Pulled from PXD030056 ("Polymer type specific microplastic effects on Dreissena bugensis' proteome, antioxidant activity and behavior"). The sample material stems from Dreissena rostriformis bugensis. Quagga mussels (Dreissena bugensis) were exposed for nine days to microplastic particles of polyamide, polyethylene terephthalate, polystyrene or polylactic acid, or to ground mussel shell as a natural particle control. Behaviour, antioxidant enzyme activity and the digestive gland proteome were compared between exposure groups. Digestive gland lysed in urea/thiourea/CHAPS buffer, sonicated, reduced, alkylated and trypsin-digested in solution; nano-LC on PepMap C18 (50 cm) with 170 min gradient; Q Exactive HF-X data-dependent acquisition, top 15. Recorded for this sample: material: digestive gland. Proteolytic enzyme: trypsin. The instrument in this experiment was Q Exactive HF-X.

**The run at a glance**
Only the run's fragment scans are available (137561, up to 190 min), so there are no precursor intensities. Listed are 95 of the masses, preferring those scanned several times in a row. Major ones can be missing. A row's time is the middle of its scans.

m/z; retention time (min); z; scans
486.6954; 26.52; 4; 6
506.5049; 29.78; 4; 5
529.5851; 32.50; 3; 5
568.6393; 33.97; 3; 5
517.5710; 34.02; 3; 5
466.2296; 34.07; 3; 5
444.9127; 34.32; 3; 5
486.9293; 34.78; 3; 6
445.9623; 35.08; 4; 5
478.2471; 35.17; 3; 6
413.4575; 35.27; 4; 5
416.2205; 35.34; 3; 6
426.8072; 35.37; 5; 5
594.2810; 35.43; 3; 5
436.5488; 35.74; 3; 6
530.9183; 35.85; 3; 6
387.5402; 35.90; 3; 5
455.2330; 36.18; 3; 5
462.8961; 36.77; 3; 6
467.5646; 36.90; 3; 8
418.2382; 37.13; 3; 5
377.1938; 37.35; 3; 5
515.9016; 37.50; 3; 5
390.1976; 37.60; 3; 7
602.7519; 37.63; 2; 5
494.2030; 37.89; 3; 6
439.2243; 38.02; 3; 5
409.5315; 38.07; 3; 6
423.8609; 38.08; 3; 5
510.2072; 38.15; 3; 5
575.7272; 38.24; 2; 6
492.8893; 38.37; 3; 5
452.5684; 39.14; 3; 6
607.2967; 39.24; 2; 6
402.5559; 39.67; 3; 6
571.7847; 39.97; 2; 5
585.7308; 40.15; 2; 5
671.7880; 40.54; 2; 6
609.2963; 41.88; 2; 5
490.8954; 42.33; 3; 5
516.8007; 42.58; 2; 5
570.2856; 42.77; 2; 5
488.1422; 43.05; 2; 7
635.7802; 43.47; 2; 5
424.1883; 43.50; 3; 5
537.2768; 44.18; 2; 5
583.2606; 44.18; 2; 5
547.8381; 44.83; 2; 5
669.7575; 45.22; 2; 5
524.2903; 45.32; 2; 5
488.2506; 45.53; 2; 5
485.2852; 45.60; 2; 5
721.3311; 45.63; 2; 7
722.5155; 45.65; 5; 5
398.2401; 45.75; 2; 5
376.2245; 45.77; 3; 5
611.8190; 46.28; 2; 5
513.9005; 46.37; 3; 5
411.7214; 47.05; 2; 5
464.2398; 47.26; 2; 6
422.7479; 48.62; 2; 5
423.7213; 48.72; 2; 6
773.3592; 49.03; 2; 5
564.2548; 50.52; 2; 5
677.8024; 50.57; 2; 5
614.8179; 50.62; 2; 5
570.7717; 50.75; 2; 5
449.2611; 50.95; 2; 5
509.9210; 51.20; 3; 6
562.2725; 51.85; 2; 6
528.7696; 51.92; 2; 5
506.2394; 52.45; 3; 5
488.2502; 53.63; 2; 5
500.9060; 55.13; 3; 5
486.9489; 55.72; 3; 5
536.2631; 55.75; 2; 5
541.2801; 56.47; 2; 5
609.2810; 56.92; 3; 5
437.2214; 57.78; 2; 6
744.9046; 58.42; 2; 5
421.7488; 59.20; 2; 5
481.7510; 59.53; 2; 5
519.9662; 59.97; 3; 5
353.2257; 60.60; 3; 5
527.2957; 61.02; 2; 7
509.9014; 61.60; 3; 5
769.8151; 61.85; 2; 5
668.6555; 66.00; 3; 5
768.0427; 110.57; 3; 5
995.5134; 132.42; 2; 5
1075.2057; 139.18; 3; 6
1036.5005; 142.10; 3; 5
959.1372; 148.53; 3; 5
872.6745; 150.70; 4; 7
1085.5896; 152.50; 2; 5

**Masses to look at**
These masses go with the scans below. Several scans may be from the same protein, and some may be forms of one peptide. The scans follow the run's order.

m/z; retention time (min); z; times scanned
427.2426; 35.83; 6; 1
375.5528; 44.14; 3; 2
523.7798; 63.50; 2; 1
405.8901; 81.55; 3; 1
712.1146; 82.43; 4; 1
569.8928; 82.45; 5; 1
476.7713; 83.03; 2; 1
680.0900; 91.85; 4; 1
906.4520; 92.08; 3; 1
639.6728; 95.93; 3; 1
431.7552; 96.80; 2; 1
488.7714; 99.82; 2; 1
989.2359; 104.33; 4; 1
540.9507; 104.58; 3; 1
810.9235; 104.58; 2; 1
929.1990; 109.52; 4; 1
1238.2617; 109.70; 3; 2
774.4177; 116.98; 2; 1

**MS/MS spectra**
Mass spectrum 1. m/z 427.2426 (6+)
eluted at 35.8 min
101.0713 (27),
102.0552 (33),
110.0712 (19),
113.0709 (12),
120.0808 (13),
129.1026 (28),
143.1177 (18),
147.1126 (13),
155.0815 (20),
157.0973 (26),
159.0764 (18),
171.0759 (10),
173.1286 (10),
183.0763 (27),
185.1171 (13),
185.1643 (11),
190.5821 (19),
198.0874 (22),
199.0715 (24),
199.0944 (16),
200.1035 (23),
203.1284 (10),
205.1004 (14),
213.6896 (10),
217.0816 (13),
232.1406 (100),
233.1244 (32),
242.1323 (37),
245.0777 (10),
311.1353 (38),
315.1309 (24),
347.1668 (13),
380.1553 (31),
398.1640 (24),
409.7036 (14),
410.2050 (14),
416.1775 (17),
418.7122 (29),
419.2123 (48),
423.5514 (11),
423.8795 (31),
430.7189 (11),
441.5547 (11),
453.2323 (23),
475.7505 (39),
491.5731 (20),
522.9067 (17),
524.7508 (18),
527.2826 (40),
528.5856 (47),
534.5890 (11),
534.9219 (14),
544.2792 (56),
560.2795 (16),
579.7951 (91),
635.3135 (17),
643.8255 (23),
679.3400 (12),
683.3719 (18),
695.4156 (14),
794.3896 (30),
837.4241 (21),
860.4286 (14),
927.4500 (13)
Assignment: no reliable match

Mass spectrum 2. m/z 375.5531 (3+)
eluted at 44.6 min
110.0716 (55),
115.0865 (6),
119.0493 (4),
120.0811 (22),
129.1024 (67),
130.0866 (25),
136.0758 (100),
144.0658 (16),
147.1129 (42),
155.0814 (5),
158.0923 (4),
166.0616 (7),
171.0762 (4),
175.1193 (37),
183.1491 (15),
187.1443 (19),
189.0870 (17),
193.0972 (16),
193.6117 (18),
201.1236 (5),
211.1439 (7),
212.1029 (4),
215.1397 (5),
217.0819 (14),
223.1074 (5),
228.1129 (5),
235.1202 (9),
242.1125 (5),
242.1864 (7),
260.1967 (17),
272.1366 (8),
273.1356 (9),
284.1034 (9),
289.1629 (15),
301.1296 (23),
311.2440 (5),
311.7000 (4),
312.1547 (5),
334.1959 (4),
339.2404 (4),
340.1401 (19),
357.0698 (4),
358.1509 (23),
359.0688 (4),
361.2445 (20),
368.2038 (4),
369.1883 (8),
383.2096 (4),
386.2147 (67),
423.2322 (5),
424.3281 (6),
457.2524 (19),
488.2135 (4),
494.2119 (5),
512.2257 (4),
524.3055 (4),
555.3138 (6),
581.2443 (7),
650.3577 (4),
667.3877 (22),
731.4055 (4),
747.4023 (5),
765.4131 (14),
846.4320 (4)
Assignment: DTLKPIAPNR
Conf.: secure
Alternatives: nothing close
Peak identities: {"158.0923": "y1-NH3", "175.1193": "y1", "189.0870": "a2", "193.6117": "y3^2+", "217.0819": "b2", "272.1366": "y2-NH3", "289.1629": "y2", "312.1547": "b3-H2O", "334.1959": "y6^2+", "339.2404": "int(LKP)", "368.2038": "y3-H2O", "369.1883": "y3-NH3", "386.2147": "y3", "457.2524": "y4", "555.3138": "b5", "650.3577": "y6-NH3", "667.3877": "y6"}

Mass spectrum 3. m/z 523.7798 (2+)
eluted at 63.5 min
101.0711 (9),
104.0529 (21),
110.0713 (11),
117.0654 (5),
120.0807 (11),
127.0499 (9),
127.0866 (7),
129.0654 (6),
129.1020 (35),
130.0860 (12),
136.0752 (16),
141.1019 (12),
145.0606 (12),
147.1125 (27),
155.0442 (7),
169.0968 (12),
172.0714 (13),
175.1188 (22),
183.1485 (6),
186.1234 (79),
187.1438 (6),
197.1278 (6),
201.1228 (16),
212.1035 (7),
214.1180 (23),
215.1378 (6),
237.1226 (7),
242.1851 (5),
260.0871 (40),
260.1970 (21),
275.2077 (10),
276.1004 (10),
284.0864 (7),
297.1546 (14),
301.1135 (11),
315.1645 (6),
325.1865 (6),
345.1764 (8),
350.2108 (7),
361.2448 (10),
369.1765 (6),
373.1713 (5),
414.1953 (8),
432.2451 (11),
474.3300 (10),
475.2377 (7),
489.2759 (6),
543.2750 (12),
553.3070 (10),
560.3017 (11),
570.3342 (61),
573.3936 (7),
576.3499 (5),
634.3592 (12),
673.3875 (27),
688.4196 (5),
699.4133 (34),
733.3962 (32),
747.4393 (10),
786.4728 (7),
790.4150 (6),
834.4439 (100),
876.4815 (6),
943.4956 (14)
Assignment: SGMAPISNIR isolated at M+1
Conf.: favoured
Alternatives: nothing close
Peak identities: {"104.0529": "imm(M)", "117.0654": "a2", "127.0499": "b2-H2O", "145.0606": "b2", "175.1188": "y1", "276.1004": "b3", "350.2108": "y6^2+", "489.2759": "y4", "699.4133": "y6"}

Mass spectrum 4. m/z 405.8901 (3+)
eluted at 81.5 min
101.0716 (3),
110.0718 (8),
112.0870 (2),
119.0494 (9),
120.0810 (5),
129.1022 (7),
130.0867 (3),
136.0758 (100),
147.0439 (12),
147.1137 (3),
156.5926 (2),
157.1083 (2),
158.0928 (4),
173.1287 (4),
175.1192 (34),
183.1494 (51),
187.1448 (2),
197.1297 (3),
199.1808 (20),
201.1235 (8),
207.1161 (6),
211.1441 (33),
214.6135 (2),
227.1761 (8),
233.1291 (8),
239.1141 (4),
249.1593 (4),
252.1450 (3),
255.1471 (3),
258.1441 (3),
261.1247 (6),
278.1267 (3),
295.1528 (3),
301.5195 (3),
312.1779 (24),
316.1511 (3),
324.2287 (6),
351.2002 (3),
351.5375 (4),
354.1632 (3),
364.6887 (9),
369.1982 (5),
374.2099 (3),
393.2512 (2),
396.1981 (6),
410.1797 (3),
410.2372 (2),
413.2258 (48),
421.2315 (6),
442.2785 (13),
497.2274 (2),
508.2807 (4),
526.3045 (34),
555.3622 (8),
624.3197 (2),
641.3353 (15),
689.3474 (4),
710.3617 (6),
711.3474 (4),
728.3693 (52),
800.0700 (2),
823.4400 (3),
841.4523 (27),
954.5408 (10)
Assignment: YPLLSDITHR isolated at M+1
Conf.: secure
Alternatives: nothing close
Peak identities: {"110.0718": "imm(H)", "112.0870": "imm(R-NH3)", "136.0758": "imm(Y)", "156.5926": "y2^2+", "157.1083": "y1-H2O", "158.0928": "y1-NH3", "173.1287": "int(LS-CO)", "175.1192": "y1", "183.1494": "int(PL-CO)", "199.1808": "int(LL-CO)", "201.1235": "int(LS)", "207.1161": "y3^2+", "211.1441": "int(PL)", "227.1761": "int(LL)", "233.1291": "a2", "239.1141": "int(TH)", "255.1471": "y4-NH3^2+", "261.1247": "b2", "295.1528": "y2-NH3", "312.1779": "y2", "316.1511": "int(LSD)", "324.2287": "int(PLL)", "351.2002": "y9^3+", "351.5375": "y9^3+ iso1", "364.6887": "y6^2+", "374.2099": "b3", "396.1981": "y3-NH3", "413.2258": "y3", "421.2315": "y7^2+", "526.3045": "y4", "624.3197": "y5-NH3", "641.3353": "y5", "689.3474": "b6", "710.3617": "y6-H2O", "711.3474": "y6-NH3", "728.3693": "y6", "823.4400": "y7-H2O", "841.4523": "y7", "954.5408": "y8"}

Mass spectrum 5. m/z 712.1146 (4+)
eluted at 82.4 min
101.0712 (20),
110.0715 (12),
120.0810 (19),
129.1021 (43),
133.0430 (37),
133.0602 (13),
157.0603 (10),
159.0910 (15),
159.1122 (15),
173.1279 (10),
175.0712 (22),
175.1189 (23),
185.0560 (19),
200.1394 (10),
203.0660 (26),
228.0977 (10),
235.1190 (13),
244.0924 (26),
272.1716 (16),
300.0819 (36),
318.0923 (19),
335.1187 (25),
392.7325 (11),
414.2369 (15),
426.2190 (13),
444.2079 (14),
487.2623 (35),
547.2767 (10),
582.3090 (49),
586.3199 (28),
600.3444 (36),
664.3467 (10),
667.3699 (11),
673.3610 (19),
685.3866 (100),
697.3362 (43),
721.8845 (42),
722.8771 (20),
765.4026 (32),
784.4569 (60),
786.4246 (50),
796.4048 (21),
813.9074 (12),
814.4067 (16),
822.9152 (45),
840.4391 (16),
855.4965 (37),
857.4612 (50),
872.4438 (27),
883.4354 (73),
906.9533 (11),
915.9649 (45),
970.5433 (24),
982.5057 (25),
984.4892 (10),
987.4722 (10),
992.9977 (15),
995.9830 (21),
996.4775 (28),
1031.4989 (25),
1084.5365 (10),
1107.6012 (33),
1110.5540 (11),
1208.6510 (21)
Assignment: KINTEVVAC[Carbamidomethyl]SVDSPHTHLAWINTPR
Conf.: secure
Alternatives: nothing close
Peak identities: {"110.0715": "imm(H)", "133.0430": "imm(C(cam))", "159.0910": "imm(W)", "175.0712": "int(DS-CO)", "175.1189": "y1", "185.0560": "int(DS-H2O)", "203.0660": "int(DS)", "235.1190": "int(PH)", "272.1716": "y2", "392.7325": "b7^2+", "444.2079": "int(NTEV)", "487.2623": "y4", "586.3199": "b5", "600.3444": "y5", "673.3610": "y11^2+", "685.3866": "b6", "721.8845": "y12^2+", "765.4026": "y13^2+", "784.4569": "b7", "786.4246": "y6", "813.9074": "y14-H2O^2+", "814.4067": "y14-NH3^2+", "822.9152": "y14^2+", "840.4391": "y7-NH3", "855.4965": "b8", "857.4612": "y7", "872.4438": "y15^2+", "906.9533": "y16-H2O^2+", "915.9649": "y16^2+", "970.5433": "y8", "987.4722": "y17-NH3^2+", "995.9830": "y17^2+", "996.4775": "y17^2+ iso1", "1031.4989": "y18^2+", "1084.5365": "b10-H2O", "1107.6012": "y9", "1208.6510": "y10"}

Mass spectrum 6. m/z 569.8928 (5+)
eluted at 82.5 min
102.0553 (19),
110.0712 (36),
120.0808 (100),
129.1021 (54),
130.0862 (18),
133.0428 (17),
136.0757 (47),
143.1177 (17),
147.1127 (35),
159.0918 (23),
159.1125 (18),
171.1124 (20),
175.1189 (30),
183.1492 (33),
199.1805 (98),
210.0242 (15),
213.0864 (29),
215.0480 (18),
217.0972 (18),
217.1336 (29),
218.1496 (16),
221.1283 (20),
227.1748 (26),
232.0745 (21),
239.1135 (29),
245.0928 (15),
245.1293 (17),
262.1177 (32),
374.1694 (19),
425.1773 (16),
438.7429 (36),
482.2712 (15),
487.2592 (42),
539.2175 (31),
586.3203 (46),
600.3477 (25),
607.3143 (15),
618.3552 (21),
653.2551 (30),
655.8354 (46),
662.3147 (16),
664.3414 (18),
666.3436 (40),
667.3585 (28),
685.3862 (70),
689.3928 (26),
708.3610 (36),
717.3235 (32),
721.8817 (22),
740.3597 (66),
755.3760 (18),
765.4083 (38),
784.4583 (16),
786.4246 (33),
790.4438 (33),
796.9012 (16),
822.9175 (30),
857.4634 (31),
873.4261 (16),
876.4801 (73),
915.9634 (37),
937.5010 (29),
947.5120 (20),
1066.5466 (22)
The same neutral mass as scan 5, in a different charge state and at about the same time. The peaks in common include that scan's y4, y5, y6, y7, y12^2+, y13^2+, y14^2+ and y16^2+.
Assignment: KINTEVVAC[Carbamidomethyl]SVDSPHTHLAWINTPR
Conf.: secure
Alternatives: nothing close
Peak identities: {"102.0553": "imm(E)", "110.0712": "imm(H)", "133.0428": "imm(C(cam))", "159.0918": "imm(W)", "175.1189": "y1", "487.2592": "y4", "586.3203": "b5", "600.3477": "y5", "685.3862": "b6", "721.8817": "y12^2+", "765.4083": "y13^2+", "784.4583": "b7", "786.4246": "y6", "822.9175": "y14^2+", "857.4634": "y7", "915.9634": "y16^2+"}

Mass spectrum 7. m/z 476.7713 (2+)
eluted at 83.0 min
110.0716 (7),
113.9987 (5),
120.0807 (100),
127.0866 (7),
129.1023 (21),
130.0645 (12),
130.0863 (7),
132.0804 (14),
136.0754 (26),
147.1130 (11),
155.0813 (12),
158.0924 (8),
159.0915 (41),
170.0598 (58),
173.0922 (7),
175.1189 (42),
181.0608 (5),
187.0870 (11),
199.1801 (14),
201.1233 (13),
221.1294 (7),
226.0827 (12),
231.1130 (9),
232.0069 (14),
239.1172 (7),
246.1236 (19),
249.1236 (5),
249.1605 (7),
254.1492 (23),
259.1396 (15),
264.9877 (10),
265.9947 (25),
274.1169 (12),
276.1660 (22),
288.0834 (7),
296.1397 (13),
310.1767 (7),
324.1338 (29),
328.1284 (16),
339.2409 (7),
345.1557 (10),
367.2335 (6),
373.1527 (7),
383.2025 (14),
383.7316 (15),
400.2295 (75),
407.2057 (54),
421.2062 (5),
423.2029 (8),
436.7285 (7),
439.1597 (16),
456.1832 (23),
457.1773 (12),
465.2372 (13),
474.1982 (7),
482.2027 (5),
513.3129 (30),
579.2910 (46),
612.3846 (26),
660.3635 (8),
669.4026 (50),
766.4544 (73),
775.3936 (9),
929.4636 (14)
Assignment: WPGIVPAGR
Conf.: probable
Alternatives: WPGVIPAGR - outside chance
These differ by one swap of neighbours.
Peak identities, taking the likeliest candidate: {"158.0924": "y1-NH3", "159.0915": "imm(W)", "175.1189": "y1", "367.2335": "int(PGIV)", "383.2025": "y4-NH3", "383.7316": "y8^2+", "400.2295": "y4", "612.3846": "y6", "669.4026": "y7", "766.4544": "y8"}

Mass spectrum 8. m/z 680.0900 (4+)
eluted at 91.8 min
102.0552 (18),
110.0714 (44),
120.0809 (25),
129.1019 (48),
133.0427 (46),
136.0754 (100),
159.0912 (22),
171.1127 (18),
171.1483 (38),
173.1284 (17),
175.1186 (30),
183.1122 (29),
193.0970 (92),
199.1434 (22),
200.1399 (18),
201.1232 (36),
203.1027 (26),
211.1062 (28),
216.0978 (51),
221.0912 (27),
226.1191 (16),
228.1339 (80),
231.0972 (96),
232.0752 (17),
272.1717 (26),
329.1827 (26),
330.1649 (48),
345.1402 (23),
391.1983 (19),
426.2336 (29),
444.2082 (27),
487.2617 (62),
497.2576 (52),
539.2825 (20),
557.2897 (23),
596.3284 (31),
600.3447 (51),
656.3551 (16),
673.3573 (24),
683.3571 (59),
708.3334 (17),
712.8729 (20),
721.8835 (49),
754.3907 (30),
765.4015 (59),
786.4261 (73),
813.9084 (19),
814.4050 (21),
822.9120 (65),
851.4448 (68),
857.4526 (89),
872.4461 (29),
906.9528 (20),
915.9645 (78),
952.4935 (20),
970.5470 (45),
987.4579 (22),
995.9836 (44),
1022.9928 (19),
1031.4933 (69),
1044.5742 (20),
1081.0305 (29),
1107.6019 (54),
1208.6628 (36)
Against scan 6, the neutral mass is about 128.10 Da lighter. The peaks in common include that scan's y4, y5, y6, y7, y12^2+, y13^2+, y14^2+ and y16^2+. Moved by the same mass: scan 6's b6 to 557.2897 (b5 here), b7 to 656.3551 (b6 here).
Assignment: INTEVVAC[Carbamidomethyl]SVDSPHTHLAWINTPR
Conf.: secure
Alternatives: nothing close
Peak identities: {"102.0552": "imm(E)", "110.0714": "imm(H)", "133.0427": "imm(C(cam))", "159.0912": "imm(W)", "171.1127": "int(VA)", "171.1483": "int(VV-CO)", "175.1186": "y1", "199.1434": "int(VV)", "200.1399": "a2", "203.1027": "int(TE-CO)", "211.1062": "b2-NH3", "216.0978": "int(NT)", "228.1339": "b2", "231.0972": "int(TE)", "232.0752": "int(AC[Carbamidomethyl])", "272.1717": "y2", "329.1827": "b3", "330.1649": "int(TEV)", "345.1402": "int(NTE)", "426.2336": "int(INTP)", "444.2082": "int(NTEV)", "487.2617": "y4", "539.2825": "b5-H2O", "557.2897": "b5", "600.3447": "y5", "656.3551": "b6", "673.3573": "y11^2+", "712.8729": "y12-H2O^2+", "721.8835": "y12^2+", "765.4015": "y13^2+", "786.4261": "y6", "813.9084": "y14-H2O^2+", "814.4050": "y14-NH3^2+", "822.9120": "y14^2+", "857.4526": "y7", "872.4461": "y15^2+", "906.9528": "y16-H2O^2+", "915.9645": "y16^2+", "970.5470": "y8", "987.4579": "y17-NH3^2+", "995.9836": "y17^2+", "1022.9928": "y18-NH3^2+", "1031.4933": "y18^2+", "1081.0305": "y19^2+", "1107.6019": "y9", "1208.6628": "y10"}

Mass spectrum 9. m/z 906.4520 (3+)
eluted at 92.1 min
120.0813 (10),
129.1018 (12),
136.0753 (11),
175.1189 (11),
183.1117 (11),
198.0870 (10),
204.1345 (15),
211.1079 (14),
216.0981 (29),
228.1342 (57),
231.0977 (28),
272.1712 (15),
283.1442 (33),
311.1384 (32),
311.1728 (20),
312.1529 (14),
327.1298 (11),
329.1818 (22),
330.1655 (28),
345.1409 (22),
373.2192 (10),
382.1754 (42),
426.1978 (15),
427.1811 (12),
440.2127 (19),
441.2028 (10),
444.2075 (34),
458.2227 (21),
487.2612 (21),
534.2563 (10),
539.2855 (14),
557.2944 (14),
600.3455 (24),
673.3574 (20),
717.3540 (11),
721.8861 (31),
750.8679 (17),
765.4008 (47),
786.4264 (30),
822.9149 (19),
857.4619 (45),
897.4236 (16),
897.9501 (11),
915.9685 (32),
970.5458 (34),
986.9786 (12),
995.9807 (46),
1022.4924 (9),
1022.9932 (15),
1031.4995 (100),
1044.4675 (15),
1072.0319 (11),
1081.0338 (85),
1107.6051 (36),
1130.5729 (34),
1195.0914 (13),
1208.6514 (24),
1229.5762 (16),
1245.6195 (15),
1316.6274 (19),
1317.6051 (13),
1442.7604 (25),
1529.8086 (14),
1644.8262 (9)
The same neutral mass as scan 8, in a different charge state and at about the same time. Shared peaks include scan 8's y11^2+, y12^2+, y13^2+, y14^2+, y16^2+, y17^2+, y18^2+ and y19^2+.
Assignment: INTEVVAC[Carbamidomethyl]SVDSPHTHLAWINTPR
Conf.: secure
Alternatives: nothing close
Peak identities: {"175.1189": "y1", "198.0870": "int(NT-H2O)", "211.1079": "b2-NH3", "216.0981": "int(NT)", "228.1342": "b2", "231.0977": "int(TE)", "272.1712": "y2", "311.1728": "b3-H2O", "312.1529": "b3-NH3", "327.1298": "int(NTE-H2O)", "329.1818": "b3", "330.1655": "int(TEV)", "345.1409": "int(NTE)", "373.2192": "y3", "440.2127": "b4-H2O", "444.2075": "int(NTEV)", "458.2227": "b4", "487.2612": "y4", "539.2855": "b5-H2O", "557.2944": "b5", "600.3455": "y5", "673.3574": "y11^2+", "721.8861": "y12^2+", "765.4008": "y13^2+", "786.4264": "y6", "822.9149": "y14^2+", "857.4619": "y7", "915.9685": "y16^2+", "970.5458": "y8", "986.9786": "y17-H2O^2+", "995.9807": "y17^2+", "1022.4924": "y18-H2O^2+", "1022.9932": "y18-NH3^2+", "1031.4995": "y18^2+", "1072.0319": "y19-H2O^2+", "1081.0338": "y19^2+", "1107.6051": "y9", "1130.5729": "y20^2+", "1195.0914": "y21^2+", "1208.6514": "y10", "1245.6195": "y22^2+", "1442.7604": "y12", "1529.8086": "y13", "1644.8262": "y14"}

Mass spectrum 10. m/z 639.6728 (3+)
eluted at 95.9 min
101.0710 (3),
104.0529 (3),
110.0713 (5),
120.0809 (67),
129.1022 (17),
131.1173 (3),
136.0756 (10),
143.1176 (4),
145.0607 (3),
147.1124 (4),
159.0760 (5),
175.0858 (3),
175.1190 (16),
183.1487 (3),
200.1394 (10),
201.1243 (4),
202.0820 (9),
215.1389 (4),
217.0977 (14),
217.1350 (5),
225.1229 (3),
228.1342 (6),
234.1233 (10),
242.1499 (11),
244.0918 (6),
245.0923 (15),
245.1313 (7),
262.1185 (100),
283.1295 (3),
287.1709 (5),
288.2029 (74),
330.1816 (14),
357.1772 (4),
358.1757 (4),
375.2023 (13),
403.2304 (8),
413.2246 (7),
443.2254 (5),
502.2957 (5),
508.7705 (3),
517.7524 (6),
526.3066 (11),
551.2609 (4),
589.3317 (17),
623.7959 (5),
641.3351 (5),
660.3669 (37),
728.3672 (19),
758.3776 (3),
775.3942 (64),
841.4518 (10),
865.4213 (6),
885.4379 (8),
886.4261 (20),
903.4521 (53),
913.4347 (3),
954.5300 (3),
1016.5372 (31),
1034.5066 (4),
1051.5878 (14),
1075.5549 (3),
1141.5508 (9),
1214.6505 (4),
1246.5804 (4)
Assignment: SGGLGAMKYPLLSDITHR isolated at M+1
Conf.: secure
Alternatives: nothing close
Peak identities: {"104.0529": "imm(M)", "110.0713": "imm(H)", "136.0756": "imm(Y)", "145.0607": "b2", "175.1190": "y1", "202.0820": "b3", "413.2246": "y3", "443.2254": "b6", "526.3066": "y4", "641.3351": "y5", "728.3672": "y6", "841.4518": "y7", "865.4213": "b9", "954.5300": "y8", "1051.5878": "y9", "1075.5549": "b11", "1214.6505": "y10"}

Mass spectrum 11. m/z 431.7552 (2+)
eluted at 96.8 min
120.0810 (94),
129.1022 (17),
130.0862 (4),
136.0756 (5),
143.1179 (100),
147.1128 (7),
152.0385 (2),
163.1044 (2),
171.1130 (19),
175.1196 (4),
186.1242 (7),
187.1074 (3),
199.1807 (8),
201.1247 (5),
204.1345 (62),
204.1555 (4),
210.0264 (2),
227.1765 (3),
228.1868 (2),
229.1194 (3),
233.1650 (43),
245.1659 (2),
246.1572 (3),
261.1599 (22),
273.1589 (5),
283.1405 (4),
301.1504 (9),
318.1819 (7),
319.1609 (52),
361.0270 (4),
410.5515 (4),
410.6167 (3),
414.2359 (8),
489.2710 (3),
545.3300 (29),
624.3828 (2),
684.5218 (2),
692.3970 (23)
Assignment: GLFIIDGK
Conf.: favoured
Alternatives: nothing close
Peak identities: {"120.0810": "imm(F)", "129.1022": "y1-H2O", "130.0862": "y1-NH3", "143.1179": "a2", "147.1128": "y1", "171.1130": "b2", "186.1242": "y2-H2O", "187.1074": "y2-NH3", "199.1807": "int(II-CO)", "201.1247": "int(ID-CO)", "204.1345": "y2", "227.1765": "int(II)", "229.1194": "int(ID)", "233.1650": "int(LF-CO)", "261.1599": "int(LF)", "301.1504": "y3-H2O", "318.1819": "b3", "319.1609": "y3", "414.2359": "y4-H2O", "489.2710": "int(FIID)", "545.3300": "y5", "692.3970": "y6"}

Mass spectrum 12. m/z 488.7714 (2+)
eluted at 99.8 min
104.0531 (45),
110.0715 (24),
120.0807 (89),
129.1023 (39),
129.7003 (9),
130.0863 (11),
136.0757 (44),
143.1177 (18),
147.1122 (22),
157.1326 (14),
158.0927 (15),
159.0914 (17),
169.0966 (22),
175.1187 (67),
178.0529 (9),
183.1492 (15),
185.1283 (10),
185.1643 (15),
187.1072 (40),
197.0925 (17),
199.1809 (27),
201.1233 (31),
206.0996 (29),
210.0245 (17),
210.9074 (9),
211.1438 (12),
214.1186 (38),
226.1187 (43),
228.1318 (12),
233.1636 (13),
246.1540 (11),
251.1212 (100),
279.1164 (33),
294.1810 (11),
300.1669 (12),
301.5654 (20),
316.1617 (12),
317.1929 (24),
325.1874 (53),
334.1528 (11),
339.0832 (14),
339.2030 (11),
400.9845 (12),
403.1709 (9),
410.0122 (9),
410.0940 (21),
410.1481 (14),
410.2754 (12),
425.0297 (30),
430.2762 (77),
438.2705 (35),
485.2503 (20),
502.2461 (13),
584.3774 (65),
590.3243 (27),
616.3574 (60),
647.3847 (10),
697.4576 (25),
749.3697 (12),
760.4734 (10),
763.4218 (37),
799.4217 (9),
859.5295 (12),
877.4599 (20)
Assignment: VNFWLAAR
Conf.: secure
Alternatives: nothing close
Peak identities: {"120.0807": "imm(F)", "158.0927": "y1-NH3", "159.0914": "imm(W)", "175.1187": "y1", "197.0925": "b2-NH3", "214.1186": "b2", "246.1540": "y2", "300.1669": "y3-NH3", "317.1929": "y3", "430.2762": "y4", "616.3574": "y5", "763.4218": "y6", "877.4599": "y7"}

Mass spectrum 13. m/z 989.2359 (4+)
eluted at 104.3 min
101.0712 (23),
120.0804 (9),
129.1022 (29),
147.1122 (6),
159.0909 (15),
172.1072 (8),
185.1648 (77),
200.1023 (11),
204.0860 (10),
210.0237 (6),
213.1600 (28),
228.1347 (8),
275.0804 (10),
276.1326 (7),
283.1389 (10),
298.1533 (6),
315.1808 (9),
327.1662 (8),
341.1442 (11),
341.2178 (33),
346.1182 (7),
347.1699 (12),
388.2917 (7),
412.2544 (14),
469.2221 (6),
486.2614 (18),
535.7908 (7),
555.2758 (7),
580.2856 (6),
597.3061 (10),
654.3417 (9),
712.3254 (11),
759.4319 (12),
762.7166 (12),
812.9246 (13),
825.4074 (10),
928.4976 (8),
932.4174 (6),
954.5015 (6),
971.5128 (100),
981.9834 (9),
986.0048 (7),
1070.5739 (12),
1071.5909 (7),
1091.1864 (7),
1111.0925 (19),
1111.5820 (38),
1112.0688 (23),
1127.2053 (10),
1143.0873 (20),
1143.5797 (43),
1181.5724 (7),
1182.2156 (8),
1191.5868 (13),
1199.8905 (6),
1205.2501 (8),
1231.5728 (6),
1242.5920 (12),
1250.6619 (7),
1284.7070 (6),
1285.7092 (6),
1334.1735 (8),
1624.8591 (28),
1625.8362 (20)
Assignment: LVQAFQFTDTHGEVC[Carbamidomethyl]PANWKPGADTIVPDQNEKLK
Conf.: probable
Alternatives: nothing close
Peak identities: {"101.0712": "imm(Q)", "120.0804": "imm(F)", "129.1022": "y1-H2O", "147.1122": "y1", "159.0909": "imm(W)", "172.1072": "int(QA-CO)", "185.1648": "a2", "200.1023": "int(QA)", "213.1600": "b2", "228.1347": "int(VQ)", "276.1326": "int(FQ)", "283.1389": "int(PAN)", "315.1808": "int(WK)", "341.1442": "int(PDQ)", "341.2178": "b3", "347.1699": "int(QAF)", "388.2917": "y3", "412.2544": "b4", "469.2221": "int(PANW)", "486.2614": "y8^2+", "535.7908": "y9^2+", "555.2758": "int(PGADTI)", "712.3254": "int(PDQNEK)", "759.4319": "y6", "812.9246": "y15^2+", "954.5015": "y8-NH3", "971.5128": "y8", "1070.5739": "y9", "1111.0925": "y20^2+", "1181.5724": "y31^3+", "1205.2501": "y32^3+", "1242.5920": "b22^2+", "1284.7070": "y11", "1285.7092": "y11 iso1", "1624.8591": "y15"}

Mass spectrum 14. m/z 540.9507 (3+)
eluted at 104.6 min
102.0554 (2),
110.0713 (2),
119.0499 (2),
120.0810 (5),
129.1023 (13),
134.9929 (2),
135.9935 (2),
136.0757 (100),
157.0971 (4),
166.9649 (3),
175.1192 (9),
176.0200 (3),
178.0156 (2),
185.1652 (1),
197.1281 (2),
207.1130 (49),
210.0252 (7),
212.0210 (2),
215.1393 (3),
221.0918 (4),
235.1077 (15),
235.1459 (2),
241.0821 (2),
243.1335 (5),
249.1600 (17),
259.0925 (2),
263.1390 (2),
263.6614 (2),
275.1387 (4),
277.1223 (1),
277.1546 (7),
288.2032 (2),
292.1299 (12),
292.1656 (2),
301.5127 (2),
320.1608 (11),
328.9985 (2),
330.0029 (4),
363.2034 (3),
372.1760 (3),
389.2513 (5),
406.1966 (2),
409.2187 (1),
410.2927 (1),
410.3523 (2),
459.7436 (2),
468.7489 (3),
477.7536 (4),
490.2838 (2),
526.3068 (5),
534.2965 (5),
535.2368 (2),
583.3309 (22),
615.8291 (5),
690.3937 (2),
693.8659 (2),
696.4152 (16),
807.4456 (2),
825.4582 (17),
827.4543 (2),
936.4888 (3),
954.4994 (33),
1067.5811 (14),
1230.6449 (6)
Assignment: AYGVYLEELGHTLR
Conf.: secure
Alternatives: nothing close
Peak identities: {"102.0554": "imm(E)", "110.0713": "imm(H)", "129.1023": "int(GV-CO)", "136.0757": "imm(Y)", "157.0971": "int(GV)", "175.1192": "y1", "197.1281": "int(TL-H2O)", "207.1130": "a2", "215.1393": "int(TL)", "221.0918": "int(YG)", "235.1077": "b2", "235.1459": "int(VY-CO)", "241.0821": "int(EE-H2O)", "243.1335": "int(LE)", "249.1600": "int(YL-CO)", "259.0925": "int(EE)", "263.1390": "int(VY)", "263.6614": "y4^2+", "277.1546": "int(YL)", "288.2032": "y2", "292.1299": "b3", "292.1656": "y5^2+", "320.1608": "int(YGV)", "372.1760": "int(LEE)", "389.2513": "y3", "406.1966": "int(YLE)", "409.2187": "int(LGHT)", "468.7489": "y8-H2O^2+", "477.7536": "y8^2+", "526.3068": "y4", "534.2965": "y9^2+", "535.2368": "int(YLEE)", "583.3309": "y5", "615.8291": "y10^2+", "693.8659": "y12^2+", "696.4152": "y6", "807.4456": "y7-H2O", "825.4582": "y7", "936.4888": "y8-H2O", "954.4994": "y8", "1067.5811": "y9", "1230.6449": "y10"}

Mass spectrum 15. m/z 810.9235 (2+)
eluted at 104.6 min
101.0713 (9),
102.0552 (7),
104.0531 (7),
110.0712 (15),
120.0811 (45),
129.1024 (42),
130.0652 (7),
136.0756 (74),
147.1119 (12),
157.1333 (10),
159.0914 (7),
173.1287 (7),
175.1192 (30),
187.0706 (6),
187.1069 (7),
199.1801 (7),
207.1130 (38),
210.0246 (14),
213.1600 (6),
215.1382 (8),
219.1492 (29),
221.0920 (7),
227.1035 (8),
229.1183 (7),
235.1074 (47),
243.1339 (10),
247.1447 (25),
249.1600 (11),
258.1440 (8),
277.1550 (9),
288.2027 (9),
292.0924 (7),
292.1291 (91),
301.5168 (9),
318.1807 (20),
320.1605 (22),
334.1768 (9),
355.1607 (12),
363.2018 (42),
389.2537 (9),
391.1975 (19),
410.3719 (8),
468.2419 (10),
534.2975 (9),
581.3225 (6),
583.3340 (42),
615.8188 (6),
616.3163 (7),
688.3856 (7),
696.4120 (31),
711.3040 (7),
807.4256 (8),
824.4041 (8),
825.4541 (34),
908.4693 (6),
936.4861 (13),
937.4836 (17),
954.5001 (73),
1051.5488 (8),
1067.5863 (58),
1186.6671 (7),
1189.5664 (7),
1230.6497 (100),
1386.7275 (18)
The same neutral mass as scan 14, in a different charge state and at about the same time. Recurring here: that scan's y5, y6, y7, y8, y9, y9^2+, y10 and y10^2+.
Assignment: AYGVYLEELGHTLR
Conf.: secure
Alternatives: nothing close
Peak identities: {"102.0552": "imm(E)", "110.0712": "imm(H)", "136.0756": "imm(Y)", "175.1192": "y1", "207.1130": "a2", "215.1382": "int(TL)", "221.0920": "int(YG)", "235.1074": "b2", "243.1339": "int(LE)", "249.1600": "int(YL-CO)", "277.1550": "int(YL)", "288.2027": "y2", "292.1291": "b3", "320.1605": "int(YGV)", "363.2018": "a4", "389.2537": "y3", "391.1975": "b4", "534.2975": "y9^2+", "583.3340": "y5", "615.8188": "y10^2+", "616.3163": "y10^2+ iso1", "696.4120": "y6", "825.4541": "y7", "936.4861": "y8-H2O", "937.4836": "y8-NH3", "954.5001": "y8", "1067.5863": "y9", "1230.6497": "y10", "1386.7275": "y12"}

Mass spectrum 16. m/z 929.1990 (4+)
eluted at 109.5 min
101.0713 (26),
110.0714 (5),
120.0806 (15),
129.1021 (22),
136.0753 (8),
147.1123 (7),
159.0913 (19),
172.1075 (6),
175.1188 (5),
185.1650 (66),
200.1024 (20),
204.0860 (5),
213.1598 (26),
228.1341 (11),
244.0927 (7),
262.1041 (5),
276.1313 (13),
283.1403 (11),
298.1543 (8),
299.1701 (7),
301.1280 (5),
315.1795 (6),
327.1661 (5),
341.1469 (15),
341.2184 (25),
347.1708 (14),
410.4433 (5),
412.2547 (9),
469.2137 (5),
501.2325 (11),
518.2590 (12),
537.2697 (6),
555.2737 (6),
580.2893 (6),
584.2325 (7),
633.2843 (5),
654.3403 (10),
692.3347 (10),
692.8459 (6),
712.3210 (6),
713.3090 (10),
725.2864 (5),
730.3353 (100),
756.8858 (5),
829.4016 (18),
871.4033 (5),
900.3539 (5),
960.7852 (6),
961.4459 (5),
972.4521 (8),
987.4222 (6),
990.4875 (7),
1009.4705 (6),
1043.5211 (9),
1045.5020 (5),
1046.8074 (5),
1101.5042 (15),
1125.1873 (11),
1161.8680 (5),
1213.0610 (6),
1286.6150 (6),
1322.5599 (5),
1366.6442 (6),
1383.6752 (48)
Assignment: LVQAFQFTDTHGEVC[Carbamidomethyl]PANWKPGADTIVPDQNEK isolated at M+1
Conf.: probable
Alternatives: nothing close
Peak identities: {"101.0713": "imm(Q)", "110.0714": "imm(H)", "120.0806": "imm(F)", "129.1021": "y1-H2O", "147.1123": "y1", "159.0913": "imm(W)", "172.1075": "int(QA-CO)", "185.1650": "a2", "200.1024": "int(QA)", "213.1598": "b2", "228.1341": "int(VQ)", "244.0927": "int(DQ)", "276.1313": "int(FQ)", "283.1403": "int(PAN)", "299.1701": "int(VQA)", "301.1280": "int(NW)", "315.1795": "int(WK)", "341.1469": "int(PDQ)", "341.2184": "b3", "347.1708": "int(QAF)", "412.2547": "b4", "501.2325": "y4-NH3", "518.2590": "y4", "555.2737": "int(PGADTI)", "584.2325": "int(PDQNE)", "633.2843": "y5", "692.3347": "y13^2+", "712.3210": "y6-H2O", "713.3090": "y6-NH3", "730.3353": "y6", "829.4016": "y7", "990.4875": "y18^2+", "1009.4705": "y27^3+", "1043.5211": "y9", "1101.5042": "b19^2+", "1213.0610": "y22^2+", "1286.6150": "y12", "1366.6442": "y13-NH3", "1383.6752": "y13"}

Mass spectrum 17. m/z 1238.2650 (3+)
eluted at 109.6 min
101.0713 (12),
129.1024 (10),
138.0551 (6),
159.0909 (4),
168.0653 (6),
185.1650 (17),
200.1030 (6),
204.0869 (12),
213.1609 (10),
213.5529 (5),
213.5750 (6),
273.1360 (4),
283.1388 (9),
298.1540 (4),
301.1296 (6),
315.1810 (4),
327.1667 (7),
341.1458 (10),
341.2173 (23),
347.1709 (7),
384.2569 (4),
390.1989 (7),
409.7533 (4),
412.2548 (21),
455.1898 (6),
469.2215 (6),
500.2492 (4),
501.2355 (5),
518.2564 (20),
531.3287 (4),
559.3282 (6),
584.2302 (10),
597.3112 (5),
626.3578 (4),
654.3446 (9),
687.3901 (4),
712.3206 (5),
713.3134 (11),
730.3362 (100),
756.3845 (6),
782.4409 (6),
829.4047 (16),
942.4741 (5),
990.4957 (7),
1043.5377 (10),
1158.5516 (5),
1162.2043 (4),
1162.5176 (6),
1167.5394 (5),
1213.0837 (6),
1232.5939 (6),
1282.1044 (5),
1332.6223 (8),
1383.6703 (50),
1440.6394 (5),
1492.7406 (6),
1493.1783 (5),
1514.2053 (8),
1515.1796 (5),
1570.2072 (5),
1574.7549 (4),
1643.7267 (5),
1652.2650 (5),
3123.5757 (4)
Compared with scan 13, the neutral mass is about 241.14 Da lighter. Shared peaks include that scan's b2, b3 and b4.
Assignment: LVQAFQFTDTHGEVC[Carbamidomethyl]PANWKPGADTIVPDQNEK
Conf.: secure
Alternatives: nothing close
Peak identities: {"101.0713": "imm(Q)", "129.1024": "y1-H2O", "159.0909": "imm(W)", "185.1650": "a2", "200.1030": "int(QA)", "213.1609": "b2", "273.1360": "int(NW-CO)", "283.1388": "int(PAN)", "301.1296": "int(NW)", "315.1810": "int(WK)", "341.1458": "int(PDQ)", "341.2173": "b3", "347.1709": "int(QAF)", "390.1989": "y3", "412.2548": "b4", "455.1898": "int(TDTH)", "469.2215": "int(PANW)", "500.2492": "y4-H2O", "501.2355": "y4-NH3", "518.2564": "y4", "531.3287": "a5", "559.3282": "b5", "584.2302": "int(PDQNE)", "597.3112": "int(PANWK)", "687.3901": "b6", "712.3206": "y6-H2O", "713.3134": "y6-NH3", "730.3362": "y6", "756.3845": "y14^2+", "829.4047": "y7", "942.4741": "y8", "990.4957": "y18^2+", "1043.5377": "y9", "1158.5516": "y10", "1167.5394": "y31^3+", "1213.0837": "y22^2+", "1232.5939": "precursor-NH3^3+", "1383.6703": "y13"}

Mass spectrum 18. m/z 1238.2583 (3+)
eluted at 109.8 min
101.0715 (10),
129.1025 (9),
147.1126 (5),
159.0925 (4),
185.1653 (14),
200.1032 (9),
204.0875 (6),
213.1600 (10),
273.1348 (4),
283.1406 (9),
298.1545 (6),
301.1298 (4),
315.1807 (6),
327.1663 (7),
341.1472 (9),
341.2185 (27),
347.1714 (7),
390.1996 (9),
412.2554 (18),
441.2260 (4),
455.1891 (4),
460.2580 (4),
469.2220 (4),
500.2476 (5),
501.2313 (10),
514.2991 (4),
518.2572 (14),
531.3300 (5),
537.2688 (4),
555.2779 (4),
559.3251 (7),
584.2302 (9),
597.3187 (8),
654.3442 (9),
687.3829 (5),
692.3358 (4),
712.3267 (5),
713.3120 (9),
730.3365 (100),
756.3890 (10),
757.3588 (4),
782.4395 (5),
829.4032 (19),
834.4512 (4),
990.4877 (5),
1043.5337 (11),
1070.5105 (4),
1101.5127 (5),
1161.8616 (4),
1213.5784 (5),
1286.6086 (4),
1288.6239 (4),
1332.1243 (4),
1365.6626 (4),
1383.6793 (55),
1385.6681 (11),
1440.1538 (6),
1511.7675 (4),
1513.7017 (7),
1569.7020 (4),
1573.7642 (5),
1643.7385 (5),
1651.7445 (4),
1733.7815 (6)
Same precursor as scan 17 and at about the same time. The peaks in common include scan 17's y3, y4, y6, y7, y9, y13, y14^2+ and y18^2+.
Assignment: LVQAFQFTDTHGEVC[Carbamidomethyl]PANWKPGADTIVPDQNEK
Conf.: secure
Alternatives: nothing close
Peak identities: {"101.0715": "imm(Q)", "129.1025": "y1-H2O", "147.1126": "y1", "159.0925": "imm(W)", "185.1653": "a2", "200.1032": "int(QA)", "213.1600": "b2", "273.1348": "int(NW-CO)", "283.1406": "int(PAN)", "301.1298": "int(NW)", "315.1807": "int(WK)", "341.1472": "int(PDQ)", "341.2185": "b3", "347.1714": "int(QAF)", "390.1996": "y3", "412.2554": "b4", "455.1891": "int(TDTH)", "469.2220": "int(PANW)", "500.2476": "y4-H2O", "501.2313": "y4-NH3", "518.2572": "y4", "531.3300": "a5", "555.2779": "int(PGADTI)", "559.3251": "b5", "584.2302": "int(PDQNE)", "597.3187": "int(PANWK)", "687.3829": "b6", "692.3358": "y13^2+", "712.3267": "y6-H2O", "713.3120": "y6-NH3", "730.3365": "y6", "756.3890": "y14^2+", "829.4032": "y7", "834.4512": "b7", "990.4877": "y18^2+", "1043.5337": "y9", "1070.5105": "y19^2+", "1101.5127": "b19^2+", "1286.6086": "y12", "1288.6239": "b11", "1332.1243": "y24^2+", "1365.6626": "y13-H2O", "1383.6793": "y13", "1440.1538": "y26^2+", "1511.7675": "y14", "1513.7017": "y27^2+", "1573.7642": "b14", "1733.7815": "b15"}

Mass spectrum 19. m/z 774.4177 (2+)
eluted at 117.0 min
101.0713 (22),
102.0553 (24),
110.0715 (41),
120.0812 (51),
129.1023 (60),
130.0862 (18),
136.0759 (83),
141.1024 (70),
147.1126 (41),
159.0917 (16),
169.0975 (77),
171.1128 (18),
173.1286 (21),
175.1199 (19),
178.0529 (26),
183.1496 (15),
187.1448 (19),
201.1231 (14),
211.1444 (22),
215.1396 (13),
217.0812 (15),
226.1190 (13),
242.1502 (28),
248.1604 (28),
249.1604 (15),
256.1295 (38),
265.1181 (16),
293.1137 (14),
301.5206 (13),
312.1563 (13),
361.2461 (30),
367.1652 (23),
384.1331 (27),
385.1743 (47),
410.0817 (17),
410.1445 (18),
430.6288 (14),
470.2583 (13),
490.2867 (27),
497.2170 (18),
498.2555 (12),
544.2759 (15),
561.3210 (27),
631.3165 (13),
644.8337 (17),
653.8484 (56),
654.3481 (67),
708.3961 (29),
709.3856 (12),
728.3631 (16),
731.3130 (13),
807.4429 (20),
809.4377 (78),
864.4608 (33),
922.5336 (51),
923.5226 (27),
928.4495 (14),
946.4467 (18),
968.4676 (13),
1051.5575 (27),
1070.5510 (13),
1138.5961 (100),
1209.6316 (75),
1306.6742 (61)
Assignment: AGLPASEITFAELTK
Conf.: secure
Alternatives: nothing close
Peak identities: {"101.0713": "a2", "102.0553": "imm(E)", "120.0812": "imm(F)", "129.1023": "y1-H2O", "130.0862": "y1-NH3", "141.1024": "int(PA-CO)", "147.1126": "y1", "169.0975": "int(PA)", "171.1128": "int(GL)", "183.1496": "int(LP-CO)", "187.1448": "int(IT-CO)", "211.1444": "int(LP)", "215.1396": "int(IT)", "217.0812": "int(SE)", "242.1502": "b3", "248.1604": "y2", "256.1295": "int(PAS)", "361.2461": "y3", "385.1743": "int(PASE)", "490.2867": "y4", "498.2555": "int(PASEI)", "561.3210": "y5", "644.8337": "y12-H2O^2+", "653.8484": "y12^2+", "654.3481": "y12^2+ iso1", "708.3961": "y6", "809.4377": "y7", "922.5336": "y8", "1051.5575": "y9", "1138.5961": "y10", "1209.6316": "y11", "1306.6742": "y12"}

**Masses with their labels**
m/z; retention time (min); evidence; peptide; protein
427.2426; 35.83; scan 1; not assigned; -
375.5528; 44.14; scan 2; DTLKPIAPNR; Uncharacterized protein (A0A9D4MHH7)
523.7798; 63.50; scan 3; SGMAPISNIR isolated at M+1 (uncertain); Sulfatase N-terminal domain-containing protein (A0A9D4KB31), if the peptide is right
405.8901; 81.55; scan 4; YPLLSDITHR isolated at M+1; Thioredoxin peroxidase (A0A9D4CM38)
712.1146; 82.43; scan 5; KINTEVVAC[Carbamidomethyl]SVDSPHTHLAWINTPR; Thioredoxin peroxidase (A0A9D4CM38)
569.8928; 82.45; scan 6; KINTEVVAC[Carbamidomethyl]SVDSPHTHLAWINTPR; Thioredoxin peroxidase (A0A9D4CM38)
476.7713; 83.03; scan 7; WPGIVPAGR; Sulfatase N-terminal domain-containing protein (A0A9D4KB31)
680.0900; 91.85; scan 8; INTEVVAC[Carbamidomethyl]SVDSPHTHLAWINTPR; Thioredoxin peroxidase (A0A9D4CM38)
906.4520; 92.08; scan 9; INTEVVAC[Carbamidomethyl]SVDSPHTHLAWINTPR; Thioredoxin peroxidase (A0A9D4CM38)
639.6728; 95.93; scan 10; SGGLGAMKYPLLSDITHR isolated at M+1; Thioredoxin peroxidase (A0A9D4CM38)
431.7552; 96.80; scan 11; GLFIIDGK (uncertain); Thioredoxin peroxidase (A0A9D4CM38), if the peptide is right
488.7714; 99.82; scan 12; VNFWLAAR; Sulfatase N-terminal domain-containing protein (A0A9D4KB31)
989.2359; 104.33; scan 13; LVQAFQFTDTHGEVC[Carbamidomethyl]PANWKPGADTIVPDQNEKLK; Thioredoxin peroxidase (A0A9D4CM38)
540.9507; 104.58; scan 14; AYGVYLEELGHTLR; Thioredoxin peroxidase (A0A9D4CM38)
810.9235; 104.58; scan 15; AYGVYLEELGHTLR; Thioredoxin peroxidase (A0A9D4CM38)
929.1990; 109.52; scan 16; LVQAFQFTDTHGEVC[Carbamidomethyl]PANWKPGADTIVPDQNEK isolated at M+1; Thioredoxin peroxidase (A0A9D4CM38)
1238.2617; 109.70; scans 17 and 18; LVQAFQFTDTHGEVC[Carbamidomethyl]PANWKPGADTIVPDQNEK; Thioredoxin peroxidase (A0A9D4CM38)
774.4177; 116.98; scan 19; AGLPASEITFAELTK; Sulfatase N-terminal domain-containing protein (A0A9D4KB31)

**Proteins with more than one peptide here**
- Scans 4, 5, 6, 8, 9, 10, 13, 14, 15, 16, 17 and 18: 7 peptides of Thioredoxin peroxidase (DPMN_052952, A0A9D4CM38, Dreissena polymorpha). These scans cover residues 121-145, 147-164, 168-181 and 212-246 of its 252 residues. Scan 11 may belong here too.
- Scans 7, 12 and 19: 3 peptides of Sulfatase N-terminal domain-containing protein (DPMN_109595, A0A9D4KB31, Dreissena polymorpha). These scans cover residues 100-122 and 379-387 of its 573 residues. Scan 3 may belong here too.